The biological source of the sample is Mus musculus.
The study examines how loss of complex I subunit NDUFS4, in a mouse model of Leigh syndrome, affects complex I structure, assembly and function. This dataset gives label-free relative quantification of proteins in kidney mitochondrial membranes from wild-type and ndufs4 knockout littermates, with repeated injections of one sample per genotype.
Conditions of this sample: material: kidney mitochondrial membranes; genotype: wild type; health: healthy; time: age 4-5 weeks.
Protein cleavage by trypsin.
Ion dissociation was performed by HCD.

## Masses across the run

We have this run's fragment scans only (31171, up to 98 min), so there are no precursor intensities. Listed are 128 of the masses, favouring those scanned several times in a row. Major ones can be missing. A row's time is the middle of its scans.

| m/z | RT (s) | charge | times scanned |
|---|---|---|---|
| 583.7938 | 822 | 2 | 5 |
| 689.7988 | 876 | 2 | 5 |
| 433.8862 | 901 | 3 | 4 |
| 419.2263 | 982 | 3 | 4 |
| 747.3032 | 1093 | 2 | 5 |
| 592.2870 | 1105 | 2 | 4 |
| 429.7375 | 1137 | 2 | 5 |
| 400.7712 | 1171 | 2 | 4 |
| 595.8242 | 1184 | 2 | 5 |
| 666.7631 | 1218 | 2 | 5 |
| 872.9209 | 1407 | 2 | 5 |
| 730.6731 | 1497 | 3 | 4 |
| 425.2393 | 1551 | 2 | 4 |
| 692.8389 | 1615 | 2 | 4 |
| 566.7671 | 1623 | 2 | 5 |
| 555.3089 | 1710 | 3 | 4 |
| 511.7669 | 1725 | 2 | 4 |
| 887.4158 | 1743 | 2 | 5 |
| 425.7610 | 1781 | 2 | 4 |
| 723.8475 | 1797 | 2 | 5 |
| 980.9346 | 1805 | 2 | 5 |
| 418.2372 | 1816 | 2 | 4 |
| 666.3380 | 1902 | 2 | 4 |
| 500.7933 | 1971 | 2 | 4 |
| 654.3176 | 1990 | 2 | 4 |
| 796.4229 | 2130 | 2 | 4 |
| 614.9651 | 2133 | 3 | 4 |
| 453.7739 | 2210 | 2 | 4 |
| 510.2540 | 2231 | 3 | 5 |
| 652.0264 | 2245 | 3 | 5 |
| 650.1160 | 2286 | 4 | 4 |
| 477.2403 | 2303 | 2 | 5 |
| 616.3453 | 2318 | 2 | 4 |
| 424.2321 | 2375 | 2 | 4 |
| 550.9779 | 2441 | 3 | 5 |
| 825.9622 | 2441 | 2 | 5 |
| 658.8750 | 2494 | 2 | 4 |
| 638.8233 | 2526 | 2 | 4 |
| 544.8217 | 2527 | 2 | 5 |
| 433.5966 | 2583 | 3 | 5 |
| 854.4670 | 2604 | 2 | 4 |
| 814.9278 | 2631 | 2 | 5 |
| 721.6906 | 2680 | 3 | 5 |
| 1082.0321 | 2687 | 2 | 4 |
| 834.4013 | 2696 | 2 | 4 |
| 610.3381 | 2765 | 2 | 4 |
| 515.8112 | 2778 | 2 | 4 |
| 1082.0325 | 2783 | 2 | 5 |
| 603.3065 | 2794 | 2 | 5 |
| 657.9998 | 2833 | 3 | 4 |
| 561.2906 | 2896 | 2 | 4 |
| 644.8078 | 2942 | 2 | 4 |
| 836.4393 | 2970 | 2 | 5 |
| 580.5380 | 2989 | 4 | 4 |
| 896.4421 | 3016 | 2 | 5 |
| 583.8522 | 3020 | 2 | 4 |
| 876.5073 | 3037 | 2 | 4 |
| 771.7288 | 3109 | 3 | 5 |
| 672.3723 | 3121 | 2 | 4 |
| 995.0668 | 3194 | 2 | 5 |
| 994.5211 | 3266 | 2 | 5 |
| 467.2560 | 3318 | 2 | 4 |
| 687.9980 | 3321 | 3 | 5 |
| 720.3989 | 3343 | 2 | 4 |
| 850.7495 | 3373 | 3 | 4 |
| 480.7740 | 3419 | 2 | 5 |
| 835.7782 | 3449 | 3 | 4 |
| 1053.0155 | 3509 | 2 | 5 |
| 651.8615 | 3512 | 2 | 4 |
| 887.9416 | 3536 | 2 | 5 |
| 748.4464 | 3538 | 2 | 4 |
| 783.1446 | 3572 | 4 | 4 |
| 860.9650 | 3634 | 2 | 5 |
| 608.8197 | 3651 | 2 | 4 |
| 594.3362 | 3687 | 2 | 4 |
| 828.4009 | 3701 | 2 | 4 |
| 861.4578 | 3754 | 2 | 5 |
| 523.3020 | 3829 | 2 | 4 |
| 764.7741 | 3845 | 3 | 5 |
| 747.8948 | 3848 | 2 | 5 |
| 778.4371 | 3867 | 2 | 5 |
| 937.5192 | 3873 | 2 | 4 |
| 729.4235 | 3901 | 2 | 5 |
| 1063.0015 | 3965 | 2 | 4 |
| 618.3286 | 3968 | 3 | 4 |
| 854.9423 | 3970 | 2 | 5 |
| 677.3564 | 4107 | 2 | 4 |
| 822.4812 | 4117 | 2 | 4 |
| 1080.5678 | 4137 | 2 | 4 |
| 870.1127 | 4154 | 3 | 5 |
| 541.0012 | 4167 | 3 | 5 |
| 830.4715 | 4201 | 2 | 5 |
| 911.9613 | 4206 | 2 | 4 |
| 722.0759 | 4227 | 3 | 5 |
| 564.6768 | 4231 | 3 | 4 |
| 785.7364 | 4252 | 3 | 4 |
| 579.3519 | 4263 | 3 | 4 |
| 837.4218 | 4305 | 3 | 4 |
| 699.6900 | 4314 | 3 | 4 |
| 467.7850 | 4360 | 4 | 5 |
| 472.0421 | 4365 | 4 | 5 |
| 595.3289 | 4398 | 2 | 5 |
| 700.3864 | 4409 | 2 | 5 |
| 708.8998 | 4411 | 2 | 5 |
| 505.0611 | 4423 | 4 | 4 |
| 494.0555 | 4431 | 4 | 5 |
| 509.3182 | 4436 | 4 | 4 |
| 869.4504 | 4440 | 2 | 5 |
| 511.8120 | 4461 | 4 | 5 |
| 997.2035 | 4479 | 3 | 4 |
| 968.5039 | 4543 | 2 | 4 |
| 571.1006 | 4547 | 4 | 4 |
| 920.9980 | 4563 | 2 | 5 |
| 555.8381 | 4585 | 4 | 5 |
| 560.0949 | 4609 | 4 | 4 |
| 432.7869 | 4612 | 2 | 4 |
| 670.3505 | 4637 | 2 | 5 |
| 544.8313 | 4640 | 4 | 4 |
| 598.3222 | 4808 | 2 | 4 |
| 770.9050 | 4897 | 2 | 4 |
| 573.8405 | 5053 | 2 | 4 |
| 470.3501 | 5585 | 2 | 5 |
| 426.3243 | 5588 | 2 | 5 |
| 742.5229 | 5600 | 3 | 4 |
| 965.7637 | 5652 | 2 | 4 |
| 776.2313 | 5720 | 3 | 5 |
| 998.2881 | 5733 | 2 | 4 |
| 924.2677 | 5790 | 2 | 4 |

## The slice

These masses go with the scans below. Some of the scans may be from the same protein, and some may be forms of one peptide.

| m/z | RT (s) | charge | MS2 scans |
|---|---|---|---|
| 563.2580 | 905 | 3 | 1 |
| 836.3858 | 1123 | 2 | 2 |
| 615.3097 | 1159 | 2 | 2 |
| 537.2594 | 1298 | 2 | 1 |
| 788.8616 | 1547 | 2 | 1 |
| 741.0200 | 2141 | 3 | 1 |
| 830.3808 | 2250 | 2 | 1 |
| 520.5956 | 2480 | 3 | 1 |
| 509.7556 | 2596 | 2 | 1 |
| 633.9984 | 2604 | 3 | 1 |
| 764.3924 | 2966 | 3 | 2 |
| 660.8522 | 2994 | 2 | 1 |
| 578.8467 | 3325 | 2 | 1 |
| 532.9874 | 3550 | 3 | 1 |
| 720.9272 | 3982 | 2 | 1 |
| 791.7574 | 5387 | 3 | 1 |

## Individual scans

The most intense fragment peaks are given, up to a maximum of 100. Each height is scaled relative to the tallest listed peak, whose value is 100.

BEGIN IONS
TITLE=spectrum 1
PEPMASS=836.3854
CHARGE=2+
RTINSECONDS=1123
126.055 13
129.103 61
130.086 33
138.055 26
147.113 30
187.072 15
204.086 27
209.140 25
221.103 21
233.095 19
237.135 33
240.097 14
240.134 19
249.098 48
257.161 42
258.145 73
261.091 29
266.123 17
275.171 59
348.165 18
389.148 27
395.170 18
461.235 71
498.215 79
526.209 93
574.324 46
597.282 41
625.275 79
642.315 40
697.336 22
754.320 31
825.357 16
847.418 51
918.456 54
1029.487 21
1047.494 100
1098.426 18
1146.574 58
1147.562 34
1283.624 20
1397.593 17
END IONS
Proposed peptide: MEQHVEAGSELGEQK, 99%
Source protein: Sodium/glucose cotransporter 2 (Slc5a2, Q923I7)
Identified fragments: 1047.494 (y10), 526.209 (b4), 625.275 (b5), 498.215 (a4), 258.145 (y2-17), 461.235 (y4), 129.103 (y1-18), 275.171 (y2), 1146.574 (y11), 918.456 (y9), 847.418 (y8), 574.324 (y5), 257.161 (y2-18), 597.282 (a5), 642.315 (y12^2), 130.086 (y1-17), 237.135 (int HV), 754.320 (b6), 147.113 (y1), 261.091 (b2), 389.148 (b3), 209.140 (int HV-28), 697.336 (y13-18^2), 1029.487 (y10-18), 1283.624 (y12), 233.095 (a2), 395.170 (int EQH), 1397.593 (b13), 266.123 (int QH), 825.357 (b7), 187.072 (int GE)

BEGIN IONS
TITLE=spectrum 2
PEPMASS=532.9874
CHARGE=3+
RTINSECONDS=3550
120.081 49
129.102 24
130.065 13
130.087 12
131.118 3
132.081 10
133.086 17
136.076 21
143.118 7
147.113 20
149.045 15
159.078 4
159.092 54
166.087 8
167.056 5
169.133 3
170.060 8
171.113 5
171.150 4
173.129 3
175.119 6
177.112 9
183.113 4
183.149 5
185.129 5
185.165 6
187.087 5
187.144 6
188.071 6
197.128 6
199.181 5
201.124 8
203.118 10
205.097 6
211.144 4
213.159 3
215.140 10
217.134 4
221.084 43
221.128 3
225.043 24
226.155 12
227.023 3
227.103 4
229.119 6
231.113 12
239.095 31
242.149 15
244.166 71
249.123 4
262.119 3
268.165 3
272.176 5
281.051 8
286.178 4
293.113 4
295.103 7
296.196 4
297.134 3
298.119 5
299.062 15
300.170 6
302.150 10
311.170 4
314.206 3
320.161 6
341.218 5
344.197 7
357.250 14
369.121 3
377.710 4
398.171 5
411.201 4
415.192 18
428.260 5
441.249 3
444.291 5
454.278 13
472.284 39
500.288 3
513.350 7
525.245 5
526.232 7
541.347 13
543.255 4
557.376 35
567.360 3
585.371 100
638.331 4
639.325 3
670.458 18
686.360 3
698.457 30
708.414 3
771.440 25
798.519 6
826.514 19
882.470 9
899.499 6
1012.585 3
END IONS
Proposed peptide: RITTLLQWLDLPK, 99%
Source protein: Ectonucleotide pyrophosphatase/phosphodiesterase family member 3 (Enpp3, Q6DYE8)
Identified fragments: 585.371 (b5), 244.166 (y2), 159.092 (immonium W), 472.284 (b4), 557.376 (a5), 698.457 (b6), 771.440 (y6), 129.102 (y1-18), 147.113 (y1), 826.514 (b7), 670.458 (a6), 357.250 (y3), 454.278 (b4-18), 130.087 (y1-17), 226.155 (y2-18), 882.470 (y7-17), 798.519 (a7), 899.499 (y7), 341.218 (b6-17^2), 444.291 (a4), 377.710 (y6-17^2), 543.255 (int QWLD), 567.360 (b5-18), 441.249 (y7-18^2), 1012.585 (b8)

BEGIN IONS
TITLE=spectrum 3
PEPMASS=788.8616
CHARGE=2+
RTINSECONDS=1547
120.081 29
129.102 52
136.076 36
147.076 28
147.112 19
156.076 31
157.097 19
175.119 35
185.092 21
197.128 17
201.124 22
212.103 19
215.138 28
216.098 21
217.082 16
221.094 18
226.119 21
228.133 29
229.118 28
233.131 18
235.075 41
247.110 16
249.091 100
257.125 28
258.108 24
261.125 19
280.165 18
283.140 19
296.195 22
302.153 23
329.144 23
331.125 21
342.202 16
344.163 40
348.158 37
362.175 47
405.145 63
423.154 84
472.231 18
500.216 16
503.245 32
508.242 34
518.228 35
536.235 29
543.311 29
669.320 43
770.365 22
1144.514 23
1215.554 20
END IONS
Proposed peptide: M[Oxidation]TIAGTTDTPTDVTH, 99%
Source protein: Glycerol-3-phosphate dehydrogenase, mitochondrial (Gpd2, Q64521)
Identified fragments: 249.091 (b2), 362.175 (b3), 669.320 (y6), 344.163 (b3-18), 156.076 (y1), 257.125 (y2), 1144.514 (y11), 770.365 (y7), 185.092 (b2-64), 1215.554 (y12), 221.094 (a2)

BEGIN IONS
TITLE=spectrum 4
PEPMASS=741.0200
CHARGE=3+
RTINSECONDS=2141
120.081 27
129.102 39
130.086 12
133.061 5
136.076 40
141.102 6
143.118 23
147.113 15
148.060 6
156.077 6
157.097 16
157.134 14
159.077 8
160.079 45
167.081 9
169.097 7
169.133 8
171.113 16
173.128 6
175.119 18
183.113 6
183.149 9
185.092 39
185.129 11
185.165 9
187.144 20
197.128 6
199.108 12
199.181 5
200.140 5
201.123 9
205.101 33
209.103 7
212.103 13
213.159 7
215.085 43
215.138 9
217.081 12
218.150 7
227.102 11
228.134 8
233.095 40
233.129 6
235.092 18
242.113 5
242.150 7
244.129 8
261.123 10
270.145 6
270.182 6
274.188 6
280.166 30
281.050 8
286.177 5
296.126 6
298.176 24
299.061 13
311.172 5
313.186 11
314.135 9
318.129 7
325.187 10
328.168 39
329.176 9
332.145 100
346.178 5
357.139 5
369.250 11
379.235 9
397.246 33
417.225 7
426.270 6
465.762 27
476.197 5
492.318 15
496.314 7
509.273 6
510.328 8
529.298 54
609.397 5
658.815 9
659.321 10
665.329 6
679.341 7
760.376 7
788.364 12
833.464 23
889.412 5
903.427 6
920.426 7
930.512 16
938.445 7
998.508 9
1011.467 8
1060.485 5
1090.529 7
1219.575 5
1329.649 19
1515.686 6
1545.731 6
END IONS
Proposed peptide: MTIAGTTDTPTDVTHHPIPSE, 90%
Source protein: Glycerol-3-phosphate dehydrogenase, mitochondrial (Gpd2, Q64521)
Identified fragments: 332.145 (y3), 215.085 (b2-18), 233.095 (b2), 328.168 (b3-18), 205.101 (a2), 280.166 (int IPS-18), 298.176 (int IPS), 1329.649 (y12), 235.092 (y2), 217.081 (y2-18), 314.135 (y3-18), 998.508 (y9-18), 242.150 (int IAG), 318.129 (int TTD), 679.341 (y6), 1090.529 (b11), 938.445 (y18^2), 1545.731 (y14), 665.329 (y12^2), 148.060 (y1), 286.177 (int TIA), 346.178 (b3)

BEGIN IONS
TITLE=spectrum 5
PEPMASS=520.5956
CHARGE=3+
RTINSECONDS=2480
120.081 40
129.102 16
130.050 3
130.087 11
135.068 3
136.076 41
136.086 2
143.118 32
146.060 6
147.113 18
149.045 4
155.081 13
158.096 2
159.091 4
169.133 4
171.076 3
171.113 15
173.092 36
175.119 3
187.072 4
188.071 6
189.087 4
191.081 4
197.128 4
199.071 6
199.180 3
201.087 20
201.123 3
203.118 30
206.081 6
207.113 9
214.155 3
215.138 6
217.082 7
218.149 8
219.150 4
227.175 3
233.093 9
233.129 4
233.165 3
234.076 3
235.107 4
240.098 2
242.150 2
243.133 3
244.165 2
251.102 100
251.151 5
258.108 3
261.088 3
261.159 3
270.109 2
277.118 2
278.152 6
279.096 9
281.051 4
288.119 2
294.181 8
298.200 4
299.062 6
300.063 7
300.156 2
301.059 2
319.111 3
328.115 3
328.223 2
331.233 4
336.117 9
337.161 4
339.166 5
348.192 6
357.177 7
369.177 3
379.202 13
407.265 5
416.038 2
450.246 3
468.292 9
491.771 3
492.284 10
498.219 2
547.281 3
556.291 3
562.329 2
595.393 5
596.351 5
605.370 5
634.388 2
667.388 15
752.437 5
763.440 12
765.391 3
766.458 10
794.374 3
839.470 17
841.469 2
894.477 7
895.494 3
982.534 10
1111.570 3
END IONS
Proposed peptide: DYGLESEVAQHLAK, 99%
Source protein: Glycerol-3-phosphate dehydrogenase, mitochondrial (Gpd2, Q64521)
Identified fragments: 251.102 (a2), 136.076 (immonium Y), 147.113 (y1), 129.102 (y1-18), 667.388 (y6), 130.087 (y1-17), 766.458 (y7), 982.534 (y9), 279.096 (b2), 336.117 (b3), 468.292 (y4), 218.149 (y2), 596.351 (y5), 337.161 (int AQH), 331.233 (y3), 491.771 (y9^2), 450.246 (int AQHL), 895.494 (y8), 556.291 (y10^2), 1111.570 (y10), 201.123 (y2-17), 261.088 (b2-18), 547.281 (y10-18^2), 300.156 (int GLE)

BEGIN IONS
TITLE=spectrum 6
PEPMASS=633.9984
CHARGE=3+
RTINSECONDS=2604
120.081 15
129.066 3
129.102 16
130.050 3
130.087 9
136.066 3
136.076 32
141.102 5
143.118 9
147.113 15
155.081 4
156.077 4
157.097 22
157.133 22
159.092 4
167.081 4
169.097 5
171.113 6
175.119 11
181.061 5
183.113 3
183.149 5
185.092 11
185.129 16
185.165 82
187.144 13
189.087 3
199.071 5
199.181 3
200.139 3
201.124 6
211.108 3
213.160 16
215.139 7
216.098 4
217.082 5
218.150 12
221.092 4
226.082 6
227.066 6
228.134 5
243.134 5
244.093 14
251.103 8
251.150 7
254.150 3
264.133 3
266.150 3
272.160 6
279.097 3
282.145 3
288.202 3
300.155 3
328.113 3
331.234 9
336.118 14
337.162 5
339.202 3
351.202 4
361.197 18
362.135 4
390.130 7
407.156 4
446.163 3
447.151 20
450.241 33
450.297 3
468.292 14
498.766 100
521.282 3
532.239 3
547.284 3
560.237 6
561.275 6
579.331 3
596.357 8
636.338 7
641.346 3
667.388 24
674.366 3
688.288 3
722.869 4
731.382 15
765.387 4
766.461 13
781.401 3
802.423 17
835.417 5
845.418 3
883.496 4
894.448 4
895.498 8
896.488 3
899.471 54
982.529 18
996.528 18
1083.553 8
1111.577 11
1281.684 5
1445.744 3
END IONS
Against scan 5, this peptide measures about 340.21 Da heavier. The peaks in common include scan 5's y3, y4, y5, y6, y7, y8, y9 and y10.
Proposed peptide: LVQDYGLESEVAQHLAK, 99%
Source protein: Glycerol-3-phosphate dehydrogenase, mitochondrial (Gpd2, Q64521)
Identified fragments: 185.165 (a2), 136.076 (immonium Y), 667.388 (y6), 982.529 (y9), 129.102 (y1-18), 213.160 (b2), 147.113 (y1), 336.118 (int DYG), 468.292 (y4), 766.461 (y7), 218.150 (y2), 1111.577 (y10), 130.087 (y1-17), 331.234 (y3), 895.498 (y8), 596.357 (y5), 201.124 (y2-17), 835.417 (y15-18^2), 1281.684 (y12), 337.162 (int AQH), 722.869 (y13^2), 407.156 (int QDY), 200.139 (y2-18), 300.155 (int GLE), 547.284 (y10-18^2), 579.331 (y5-17), 641.346 (y12^2), 282.145 (int GLE-18)

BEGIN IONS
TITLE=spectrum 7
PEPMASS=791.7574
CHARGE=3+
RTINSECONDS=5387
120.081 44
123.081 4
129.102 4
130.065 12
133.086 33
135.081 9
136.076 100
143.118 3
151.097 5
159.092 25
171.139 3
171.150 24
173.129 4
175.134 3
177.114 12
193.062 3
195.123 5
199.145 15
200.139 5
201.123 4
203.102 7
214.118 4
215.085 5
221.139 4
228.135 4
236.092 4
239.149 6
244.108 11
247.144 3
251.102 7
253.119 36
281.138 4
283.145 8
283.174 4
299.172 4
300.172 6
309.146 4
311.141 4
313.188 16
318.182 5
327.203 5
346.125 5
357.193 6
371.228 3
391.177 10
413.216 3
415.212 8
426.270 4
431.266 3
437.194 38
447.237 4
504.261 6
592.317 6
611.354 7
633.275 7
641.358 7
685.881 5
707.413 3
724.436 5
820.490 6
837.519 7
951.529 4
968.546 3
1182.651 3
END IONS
Proposed peptide: VVNLNALLMMTVAVFLWGFYA via the M+1 peak, 90%
Source protein: Sodium/glucose cotransporter 2 (Slc5a2, Q923I7)
Identified fragments: 136.076 (immonium Y), 120.081 (immonium F), 253.119 (y2), 159.092 (immonium W), 171.150 (a2), 313.188 (b3), 199.145 (b2), 244.108 (int WG), 391.177 (int WGF), 283.145 (int FY-28), 837.519 (b8), 611.354 (b6), 504.261 (int FLWG), 357.193 (int LWG), 300.172 (int LW), 820.490 (b8-17), 327.203 (int VNL), 724.436 (b7), 318.182 (int AVF), 200.139 (int NL-28), 447.237 (int FLW), 228.135 (int NL), 214.118 (int VN), 426.270 (b4), 299.172 (int LNA), 951.529 (b9-17), 173.129 (int TV-28), 311.141 (int FY), 201.123 (int TV), 431.266 (int AVFL), 707.413 (b7-17), 1182.651 (b11-18), 247.144 (int VF), 413.216 (int NLNA), 371.228 (int TVAV)

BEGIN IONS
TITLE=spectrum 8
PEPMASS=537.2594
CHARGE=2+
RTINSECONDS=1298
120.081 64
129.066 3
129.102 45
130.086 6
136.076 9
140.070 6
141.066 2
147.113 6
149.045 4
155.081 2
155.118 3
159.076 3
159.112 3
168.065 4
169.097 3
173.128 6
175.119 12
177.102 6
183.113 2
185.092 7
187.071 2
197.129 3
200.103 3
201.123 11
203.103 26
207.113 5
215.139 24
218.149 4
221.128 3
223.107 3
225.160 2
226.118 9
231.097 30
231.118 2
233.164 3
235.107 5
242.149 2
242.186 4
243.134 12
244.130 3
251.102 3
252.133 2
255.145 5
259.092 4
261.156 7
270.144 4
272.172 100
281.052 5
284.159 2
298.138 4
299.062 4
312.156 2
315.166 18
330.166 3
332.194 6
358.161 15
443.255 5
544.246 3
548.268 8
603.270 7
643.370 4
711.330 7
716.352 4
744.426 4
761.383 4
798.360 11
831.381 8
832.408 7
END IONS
Proposed peptide: LEDISEDPR, 98%
Source protein: Sodium/glucose cotransporter 2 (Slc5a2, Q923I7)
Identified fragments: 272.172 (y2), 215.139 (a2), 358.161 (b3), 243.134 (b2), 175.119 (y1), 831.381 (y7), 603.270 (y5), 255.145 (y2-17), 716.352 (y6), 330.166 (a3)

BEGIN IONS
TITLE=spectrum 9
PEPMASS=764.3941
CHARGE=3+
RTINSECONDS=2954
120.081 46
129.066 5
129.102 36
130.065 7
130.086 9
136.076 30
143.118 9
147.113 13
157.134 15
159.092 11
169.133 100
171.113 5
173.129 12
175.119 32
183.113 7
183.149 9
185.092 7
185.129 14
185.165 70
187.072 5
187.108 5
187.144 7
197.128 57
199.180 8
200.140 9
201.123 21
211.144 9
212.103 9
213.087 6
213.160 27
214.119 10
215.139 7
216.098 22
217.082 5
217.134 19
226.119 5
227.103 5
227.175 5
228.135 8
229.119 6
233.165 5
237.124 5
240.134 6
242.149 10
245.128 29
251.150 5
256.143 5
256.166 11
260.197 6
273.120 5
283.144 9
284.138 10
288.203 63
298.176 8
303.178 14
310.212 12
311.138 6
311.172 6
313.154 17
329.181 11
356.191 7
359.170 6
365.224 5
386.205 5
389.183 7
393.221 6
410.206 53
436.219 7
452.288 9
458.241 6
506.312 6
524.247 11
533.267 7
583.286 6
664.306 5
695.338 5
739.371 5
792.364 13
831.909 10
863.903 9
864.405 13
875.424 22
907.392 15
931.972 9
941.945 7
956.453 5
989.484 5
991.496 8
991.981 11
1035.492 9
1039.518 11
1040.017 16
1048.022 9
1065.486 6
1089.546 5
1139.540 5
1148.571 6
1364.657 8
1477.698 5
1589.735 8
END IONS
Proposed peptide: LVTN[Deamidated]LSGQLSELKDQMTEQR, 50% / LVTNLSGQLSELKDQMTEQR via the M+1 peak, 40%
A deamidated peptide is hard to tell from a heavier isotope of the unmodified one.
Source protein: Inositol 1,4,5-trisphosphate-gated calcium channel ITPR1 (Itpr1, P11881)
Identified fragments, assuming the first: 185.165 (a2), 175.119 (y1), 213.160 (b2), 875.424 (y15^2), 1040.017 (y18^2), 907.392 (y7), 303.178 (y2), 792.364 (y6), 329.181 (int QLS), 831.909 (y14^2), 1035.492 (y8), 931.972 (y16^2), 1364.657 (y11), 533.267 (y4), 1148.571 (y9), 311.172 (int QLS-18), 989.484 (y17^2), 664.306 (y5), 273.120 (int SGQ), 739.371 (y12^2), 1089.546 (y19^2), 386.205 (int LSGQ)

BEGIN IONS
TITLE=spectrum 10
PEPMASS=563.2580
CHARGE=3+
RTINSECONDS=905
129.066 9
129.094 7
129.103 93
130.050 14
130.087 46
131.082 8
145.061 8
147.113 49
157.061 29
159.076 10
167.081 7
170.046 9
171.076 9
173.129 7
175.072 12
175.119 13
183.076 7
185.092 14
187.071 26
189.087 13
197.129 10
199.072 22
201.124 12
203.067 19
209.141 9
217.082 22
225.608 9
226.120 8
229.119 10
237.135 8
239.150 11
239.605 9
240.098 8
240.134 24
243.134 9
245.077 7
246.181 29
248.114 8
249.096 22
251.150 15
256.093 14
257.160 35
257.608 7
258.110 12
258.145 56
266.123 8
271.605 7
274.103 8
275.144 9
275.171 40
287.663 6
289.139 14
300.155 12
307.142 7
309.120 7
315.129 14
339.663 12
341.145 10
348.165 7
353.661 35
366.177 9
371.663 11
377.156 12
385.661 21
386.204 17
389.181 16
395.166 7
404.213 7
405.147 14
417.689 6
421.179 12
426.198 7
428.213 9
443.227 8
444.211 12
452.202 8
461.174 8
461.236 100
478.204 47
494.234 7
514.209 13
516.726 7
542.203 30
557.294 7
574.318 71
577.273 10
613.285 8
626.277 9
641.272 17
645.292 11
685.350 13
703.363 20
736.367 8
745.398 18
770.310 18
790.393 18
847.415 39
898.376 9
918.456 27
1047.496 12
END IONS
Against scan 1, this peptide measures about 16.00 Da heavier. Recurring here: that scan's y1, y2, y4, y5, y8, y9 and y10. Shifted by that mass: scan 1's b3 to 405.147, b4 to 542.203, b5 to 641.272, b6 to 770.310.
Proposed peptide: M[Oxidation]EQHVEAGSELGEQK, 99%
Source protein: Sodium/glucose cotransporter 2 (Slc5a2, Q923I7)
Identified fragments: 461.236 (y4), 129.103 (y1-18), 574.318 (y5), 258.145 (y2-17), 147.113 (y1), 478.204 (b4-64), 130.087 (y1-17), 275.171 (y2), 847.415 (y8), 257.160 (y2-18), 542.203 (b4), 918.456 (y9), 187.071 (int GE), 217.082 (int SE), 199.072 (int SE-18), 385.661 (b6^2), 703.363 (y6), 770.310 (b6), 790.393 (y7), 641.272 (b5), 386.204 (y3-18), 315.129 (int GEQ), 405.147 (b3), 256.093 (int GSE-18), 189.087 (int SE-28), 685.350 (y6-18), 514.209 (a4), 201.124 (int VE-28), 300.155 (int VEA), 258.110 (int EQ), 1047.496 (y10), 421.179 (b7^2), 377.156 (int EQH-18), 444.211 (y4-17), 159.076 (int GE-28), 577.273 (b5-64), 341.145 (b3-64), 229.119 (int VE), 129.066 (int AG), 898.376 (b8), 366.177 (int HVE), 428.213 (int LGEQ), 209.141 (int HV-28), 243.134 (int EL), 443.227 (y4-18), 240.098 (int EQ-18), 145.061 (int GS), 266.123 (int QH), 237.135 (int HV), 274.103 (int GSE), 348.165 (int HVE-18), 395.166 (int EQH), 557.294 (y5-17), 404.213 (y3), 494.234 (int EQHV), 271.605 (b4^2), 287.663 (y5^2)

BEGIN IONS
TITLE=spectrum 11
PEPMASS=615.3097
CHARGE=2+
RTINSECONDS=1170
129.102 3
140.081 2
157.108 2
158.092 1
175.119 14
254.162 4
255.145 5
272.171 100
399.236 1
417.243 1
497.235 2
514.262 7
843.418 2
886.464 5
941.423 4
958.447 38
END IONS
Compared with scan 8, this peptide measures about 156.10 Da heavier. Recurring here: that scan's y1 and y2. Moved by the same mass: that scan's b2 to 399.236 (b3 here), b3 to 514.262 (b4 here).
Proposed peptide: RLEDISEDPR, 99%
Source protein: Sodium/glucose cotransporter 2 (Slc5a2, Q923I7)
Identified fragments: 272.171 (y2), 958.447 (b8), 175.119 (y1), 514.262 (b4), 255.145 (y2-17), 941.423 (b8-17), 254.162 (y2-18), 843.418 (b7), 497.235 (b4-17), 157.108 (y1-18), 158.092 (y1-17), 399.236 (b3)

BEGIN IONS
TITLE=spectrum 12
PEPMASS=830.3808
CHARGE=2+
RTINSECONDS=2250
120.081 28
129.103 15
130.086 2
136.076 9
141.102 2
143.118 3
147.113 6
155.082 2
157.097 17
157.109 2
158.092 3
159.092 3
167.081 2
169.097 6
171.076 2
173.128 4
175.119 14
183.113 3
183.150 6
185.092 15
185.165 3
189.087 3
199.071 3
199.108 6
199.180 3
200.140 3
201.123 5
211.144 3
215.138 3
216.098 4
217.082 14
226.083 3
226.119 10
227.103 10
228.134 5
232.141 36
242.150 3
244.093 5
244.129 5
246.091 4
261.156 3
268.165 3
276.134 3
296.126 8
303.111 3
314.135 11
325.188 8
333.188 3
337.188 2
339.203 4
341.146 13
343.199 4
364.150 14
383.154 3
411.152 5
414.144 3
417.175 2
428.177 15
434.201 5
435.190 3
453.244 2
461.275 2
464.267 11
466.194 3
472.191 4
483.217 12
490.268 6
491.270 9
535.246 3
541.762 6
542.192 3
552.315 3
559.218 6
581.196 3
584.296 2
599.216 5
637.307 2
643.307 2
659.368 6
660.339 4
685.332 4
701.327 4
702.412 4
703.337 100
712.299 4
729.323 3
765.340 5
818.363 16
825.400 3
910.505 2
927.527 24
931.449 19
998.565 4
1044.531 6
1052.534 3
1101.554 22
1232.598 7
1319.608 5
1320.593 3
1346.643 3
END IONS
Proposed peptide: SPENMGLLDPATSDGR, 90%
Source protein: Glycerol-3-phosphate dehydrogenase, mitochondrial (Gpd2, Q64521)
Identified fragments: 703.337 (y7), 232.141 (y2), 1101.554 (y11), 931.449 (y9), 157.097 (a2), 818.363 (y8), 428.177 (b4), 185.092 (b2), 175.119 (y1), 341.146 (int PEN), 314.135 (b3), 227.103 (int PE), 296.126 (b3-18), 1232.598 (y12), 559.218 (b5), 1044.531 (y10), 199.108 (int PE-28), 169.097 (int PA), 434.201 (y4), 244.093 (int EN), 599.216 (b6-17), 411.152 (b4-17), 246.091 (int NM), 712.299 (b7-17), 685.332 (y7-18), 701.327 (a7), 216.098 (int EN-28), 158.092 (y1-17), 226.083 (int EN-18), 1346.643 (y13), 189.087 (int TS), 535.246 (y5), 303.111 (int NMG), 542.192 (b5-17), 729.323 (b7), 141.102 (int PA-28), 167.081 (b2-18), 171.076 (int TS-18), 157.109 (y1-18), 417.175 (y4-17)

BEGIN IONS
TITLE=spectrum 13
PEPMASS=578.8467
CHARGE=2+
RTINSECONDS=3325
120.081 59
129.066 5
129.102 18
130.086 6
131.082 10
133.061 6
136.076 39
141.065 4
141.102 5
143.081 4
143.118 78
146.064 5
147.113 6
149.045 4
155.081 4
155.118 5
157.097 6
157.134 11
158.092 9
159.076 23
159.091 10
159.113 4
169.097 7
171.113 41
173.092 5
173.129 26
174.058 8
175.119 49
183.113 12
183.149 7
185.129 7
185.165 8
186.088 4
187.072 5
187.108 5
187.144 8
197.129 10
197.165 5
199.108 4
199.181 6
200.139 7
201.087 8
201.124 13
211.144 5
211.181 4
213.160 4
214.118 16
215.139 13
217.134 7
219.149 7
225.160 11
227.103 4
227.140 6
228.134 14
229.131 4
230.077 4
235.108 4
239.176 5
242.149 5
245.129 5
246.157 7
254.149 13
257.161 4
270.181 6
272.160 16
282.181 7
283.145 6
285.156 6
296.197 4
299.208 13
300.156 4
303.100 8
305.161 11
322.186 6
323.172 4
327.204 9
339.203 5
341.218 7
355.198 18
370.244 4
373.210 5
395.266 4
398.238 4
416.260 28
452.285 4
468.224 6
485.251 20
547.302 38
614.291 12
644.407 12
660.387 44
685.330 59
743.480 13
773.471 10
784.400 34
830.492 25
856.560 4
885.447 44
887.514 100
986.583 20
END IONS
Proposed peptide: GLVGGLLMGLAR, 99%
Source protein: Sodium/glucose cotransporter 2 (Slc5a2, Q923I7)
Identified fragments: 887.514 (y9), 143.118 (a2), 175.119 (y1), 660.387 (y6), 171.113 (b2), 547.302 (y5), 416.260 (y4), 830.492 (y8), 986.583 (y10), 214.118 (int VGG), 228.134 (int GGL), 299.208 (a4), 773.471 (y7), 158.092 (y1-17), 327.204 (b4), 341.218 (int GGLL), 246.157 (y2), 322.186 (y6-17^2), 270.181 (b3), 242.149 (int GLA), 229.131 (y2-17)

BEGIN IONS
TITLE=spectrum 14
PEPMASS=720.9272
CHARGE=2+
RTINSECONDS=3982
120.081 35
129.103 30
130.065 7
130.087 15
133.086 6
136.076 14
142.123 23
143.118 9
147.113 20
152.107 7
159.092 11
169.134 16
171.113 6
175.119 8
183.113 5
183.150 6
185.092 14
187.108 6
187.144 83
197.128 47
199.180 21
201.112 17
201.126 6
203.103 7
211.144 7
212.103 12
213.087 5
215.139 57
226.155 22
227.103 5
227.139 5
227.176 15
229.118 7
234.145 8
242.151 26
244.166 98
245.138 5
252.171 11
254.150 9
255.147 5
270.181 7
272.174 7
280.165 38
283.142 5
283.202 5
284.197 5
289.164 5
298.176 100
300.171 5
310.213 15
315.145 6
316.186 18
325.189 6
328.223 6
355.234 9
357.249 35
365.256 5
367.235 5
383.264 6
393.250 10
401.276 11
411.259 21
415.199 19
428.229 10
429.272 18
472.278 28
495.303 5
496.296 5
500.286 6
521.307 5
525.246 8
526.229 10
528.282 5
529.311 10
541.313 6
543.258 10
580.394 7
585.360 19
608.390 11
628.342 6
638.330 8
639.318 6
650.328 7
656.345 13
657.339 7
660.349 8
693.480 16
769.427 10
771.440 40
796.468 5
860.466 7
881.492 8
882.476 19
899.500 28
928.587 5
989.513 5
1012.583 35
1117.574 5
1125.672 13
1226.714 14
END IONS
Compared with scan 2, the neutral mass is about 156.10 Da lighter. The peaks in common include that scan's y1, y2, y3, y6 and y7. Shifted by that mass: scan 2's b4 to 316.186 (b3 here), b5 to 429.272 (b4 here).
Proposed peptide: ITTLLQWLDLPK, 99%
Source protein: Ectonucleotide pyrophosphatase/phosphodiesterase family member 3 (Enpp3, Q6DYE8)
Identified fragments: 298.176 (b3-18), 244.166 (y2), 187.144 (a2), 215.139 (b2), 197.128 (b2-18), 771.440 (y6), 1012.583 (y8), 357.249 (y3), 129.103 (y1-18), 899.500 (y7), 472.278 (y4), 242.151 (int LQ), 226.155 (y2-18), 411.259 (b4-18), 199.180 (int LL-28), 147.113 (y1), 882.476 (y7-17), 585.360 (y5), 415.199 (int WLD), 316.186 (b3), 429.272 (b4), 310.213 (int TLL-18), 227.176 (int LL), 130.087 (y1-17), 185.092 (int TT-18), 1226.714 (y10), 1125.672 (y9), 401.276 (a4), 159.092 (immonium W), 543.258 (int QWLD), 428.229 (int LQW), 355.234 (int LLQ), 881.492 (y7-18), 229.118 (int LD), 203.103 (int TT), 272.174 (int WL-28), 211.144 (int LP), 328.223 (int TLL), 315.145 (int QW), 541.313 (int LLQW), 183.150 (int LP-28), 227.139 (y2-17), 300.171 (int WL), 528.282 (int WLDL)

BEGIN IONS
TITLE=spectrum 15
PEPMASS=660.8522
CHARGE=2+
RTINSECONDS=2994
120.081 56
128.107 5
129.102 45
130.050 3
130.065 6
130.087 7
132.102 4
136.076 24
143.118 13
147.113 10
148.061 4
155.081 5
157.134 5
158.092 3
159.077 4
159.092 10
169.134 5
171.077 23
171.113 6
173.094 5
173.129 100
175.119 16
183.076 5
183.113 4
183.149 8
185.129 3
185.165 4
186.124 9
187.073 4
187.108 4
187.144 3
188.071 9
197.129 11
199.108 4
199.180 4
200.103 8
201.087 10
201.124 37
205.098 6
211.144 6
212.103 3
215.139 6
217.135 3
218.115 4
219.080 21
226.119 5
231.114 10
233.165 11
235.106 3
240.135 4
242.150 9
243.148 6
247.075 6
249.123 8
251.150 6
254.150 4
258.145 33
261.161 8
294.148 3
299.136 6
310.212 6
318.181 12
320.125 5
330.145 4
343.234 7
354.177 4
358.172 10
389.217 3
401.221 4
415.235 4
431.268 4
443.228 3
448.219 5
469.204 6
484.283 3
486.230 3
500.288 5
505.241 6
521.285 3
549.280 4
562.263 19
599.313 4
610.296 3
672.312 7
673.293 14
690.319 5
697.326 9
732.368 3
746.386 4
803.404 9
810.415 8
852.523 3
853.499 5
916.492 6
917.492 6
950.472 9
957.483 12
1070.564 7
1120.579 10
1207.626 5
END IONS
Proposed peptide: TVGLFLQGGKDW, 99%
Source protein: Glycerol-3-phosphate dehydrogenase, mitochondrial (Gpd2, Q64521)
Identified fragments: 173.129 (a2), 120.081 (immonium F), 201.124 (b2), 258.145 (b3), 562.263 (y5), 673.293 (y6-17), 318.181 (int GLF), 159.092 (immonium W), 358.172 (int GGKD), 1120.579 (y10), 803.404 (y7), 950.472 (y8), 672.312 (y6-18), 243.148 (int GGK), 205.098 (y1), 505.241 (y4), 448.219 (y3), 690.319 (y6), 320.125 (y2), 500.288 (b5-18), 240.135 (b3-18), 183.113 (b2-18), 431.268 (int GLFL), 389.217 (int FLQ)

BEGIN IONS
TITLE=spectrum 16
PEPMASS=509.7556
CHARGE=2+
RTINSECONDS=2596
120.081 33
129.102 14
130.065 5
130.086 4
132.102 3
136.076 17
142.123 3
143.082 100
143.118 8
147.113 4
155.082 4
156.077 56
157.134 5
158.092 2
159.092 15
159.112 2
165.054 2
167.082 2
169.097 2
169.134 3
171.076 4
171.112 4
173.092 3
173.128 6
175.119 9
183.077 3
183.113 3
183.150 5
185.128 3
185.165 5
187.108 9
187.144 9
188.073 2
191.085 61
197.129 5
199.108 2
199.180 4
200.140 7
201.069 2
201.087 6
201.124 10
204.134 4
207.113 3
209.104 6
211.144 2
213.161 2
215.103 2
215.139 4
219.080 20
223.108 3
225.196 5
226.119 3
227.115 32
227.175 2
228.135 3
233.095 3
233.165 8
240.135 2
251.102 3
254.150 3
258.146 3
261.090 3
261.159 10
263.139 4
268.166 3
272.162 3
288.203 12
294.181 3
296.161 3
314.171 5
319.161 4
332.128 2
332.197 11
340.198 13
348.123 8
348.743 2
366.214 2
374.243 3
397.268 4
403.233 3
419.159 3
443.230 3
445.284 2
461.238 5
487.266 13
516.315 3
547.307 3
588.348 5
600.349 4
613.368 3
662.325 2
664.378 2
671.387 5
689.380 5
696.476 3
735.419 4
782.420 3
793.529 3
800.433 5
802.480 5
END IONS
Proposed peptide: SMEAIFLAH, 99%
Source protein: Ectonucleotide pyrophosphatase/phosphodiesterase family member 3 (Enpp3, Q6DYE8)
Identified fragments: 191.085 (a2), 156.077 (y1), 120.081 (immonium F), 227.115 (y2), 219.080 (b2), 340.198 (y3), 487.266 (y4), 332.197 (int AIF), 348.123 (b3), 209.104 (y2-18), 671.387 (y6), 461.238 (int EAIF), 314.171 (int EAI), 800.433 (y7), 600.349 (y5), 374.243 (int IFL), 296.161 (int EAI-18), 419.159 (b4), 782.420 (y7-18), 445.284 (int AIFL), 332.128 (int MEA), 201.069 (b2-18)

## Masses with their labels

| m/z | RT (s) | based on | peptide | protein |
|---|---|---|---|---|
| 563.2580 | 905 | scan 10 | M[Oxidation]EQHVEAGSELGEQK | Slc5a2 |
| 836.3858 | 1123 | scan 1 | MEQHVEAGSELGEQK | Slc5a2 |
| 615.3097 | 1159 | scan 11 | RLEDISEDPR | Slc5a2 |
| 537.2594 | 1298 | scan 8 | LEDISEDPR | Slc5a2 |
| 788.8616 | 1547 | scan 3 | M[Oxidation]TIAGTTDTPTDVTH | Gpd2 |
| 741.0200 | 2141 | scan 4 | MTIAGTTDTPTDVTHHPIPSE | Gpd2 |
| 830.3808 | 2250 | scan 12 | SPENMGLLDPATSDGR | Gpd2 |
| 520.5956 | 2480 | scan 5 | DYGLESEVAQHLAK | Gpd2 |
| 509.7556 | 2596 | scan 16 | SMEAIFLAH | Enpp3 |
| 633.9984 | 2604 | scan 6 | LVQDYGLESEVAQHLAK | Gpd2 |
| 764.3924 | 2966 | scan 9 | LVTN[Deamidated]LSGQLSELKDQMTEQR (uncertain) | Itpr1 |
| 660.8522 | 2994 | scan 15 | TVGLFLQGGKDW | Gpd2 |
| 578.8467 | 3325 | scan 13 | GLVGGLLMGLAR | Slc5a2 |
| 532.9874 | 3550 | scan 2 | RITTLLQWLDLPK | Enpp3 |
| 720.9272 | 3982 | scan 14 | ITTLLQWLDLPK | Enpp3 |
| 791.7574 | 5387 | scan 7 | VVNLNALLMMTVAVFLWGFYA via the M+1 peak | Slc5a2 |

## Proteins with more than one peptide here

- Scans 1, 7, 8, 10, 11 and 13: 5 peptides of Sodium/glucose cotransporter 2 (Slc5a2, Q923I7). These scans cover residues 1-15, 486-497, 637-646 and 650-670 of its 670 residues.
- Scans 2, 14 and 16: 3 peptides of Ectonucleotide pyrophosphatase/phosphodiesterase family member 3 (Enpp3, Q6DYE8). These scans cover residues 298-310 and 490-498 of its 874 residues.
- Scans 3, 4, 5, 6, 12 and 15: 6 peptides of Glycerol-3-phosphate dehydrogenase, mitochondrial (Gpd2, Q64521). These scans cover residues 324-339, 349-369, 464-475 and 483-499 of its 727 residues.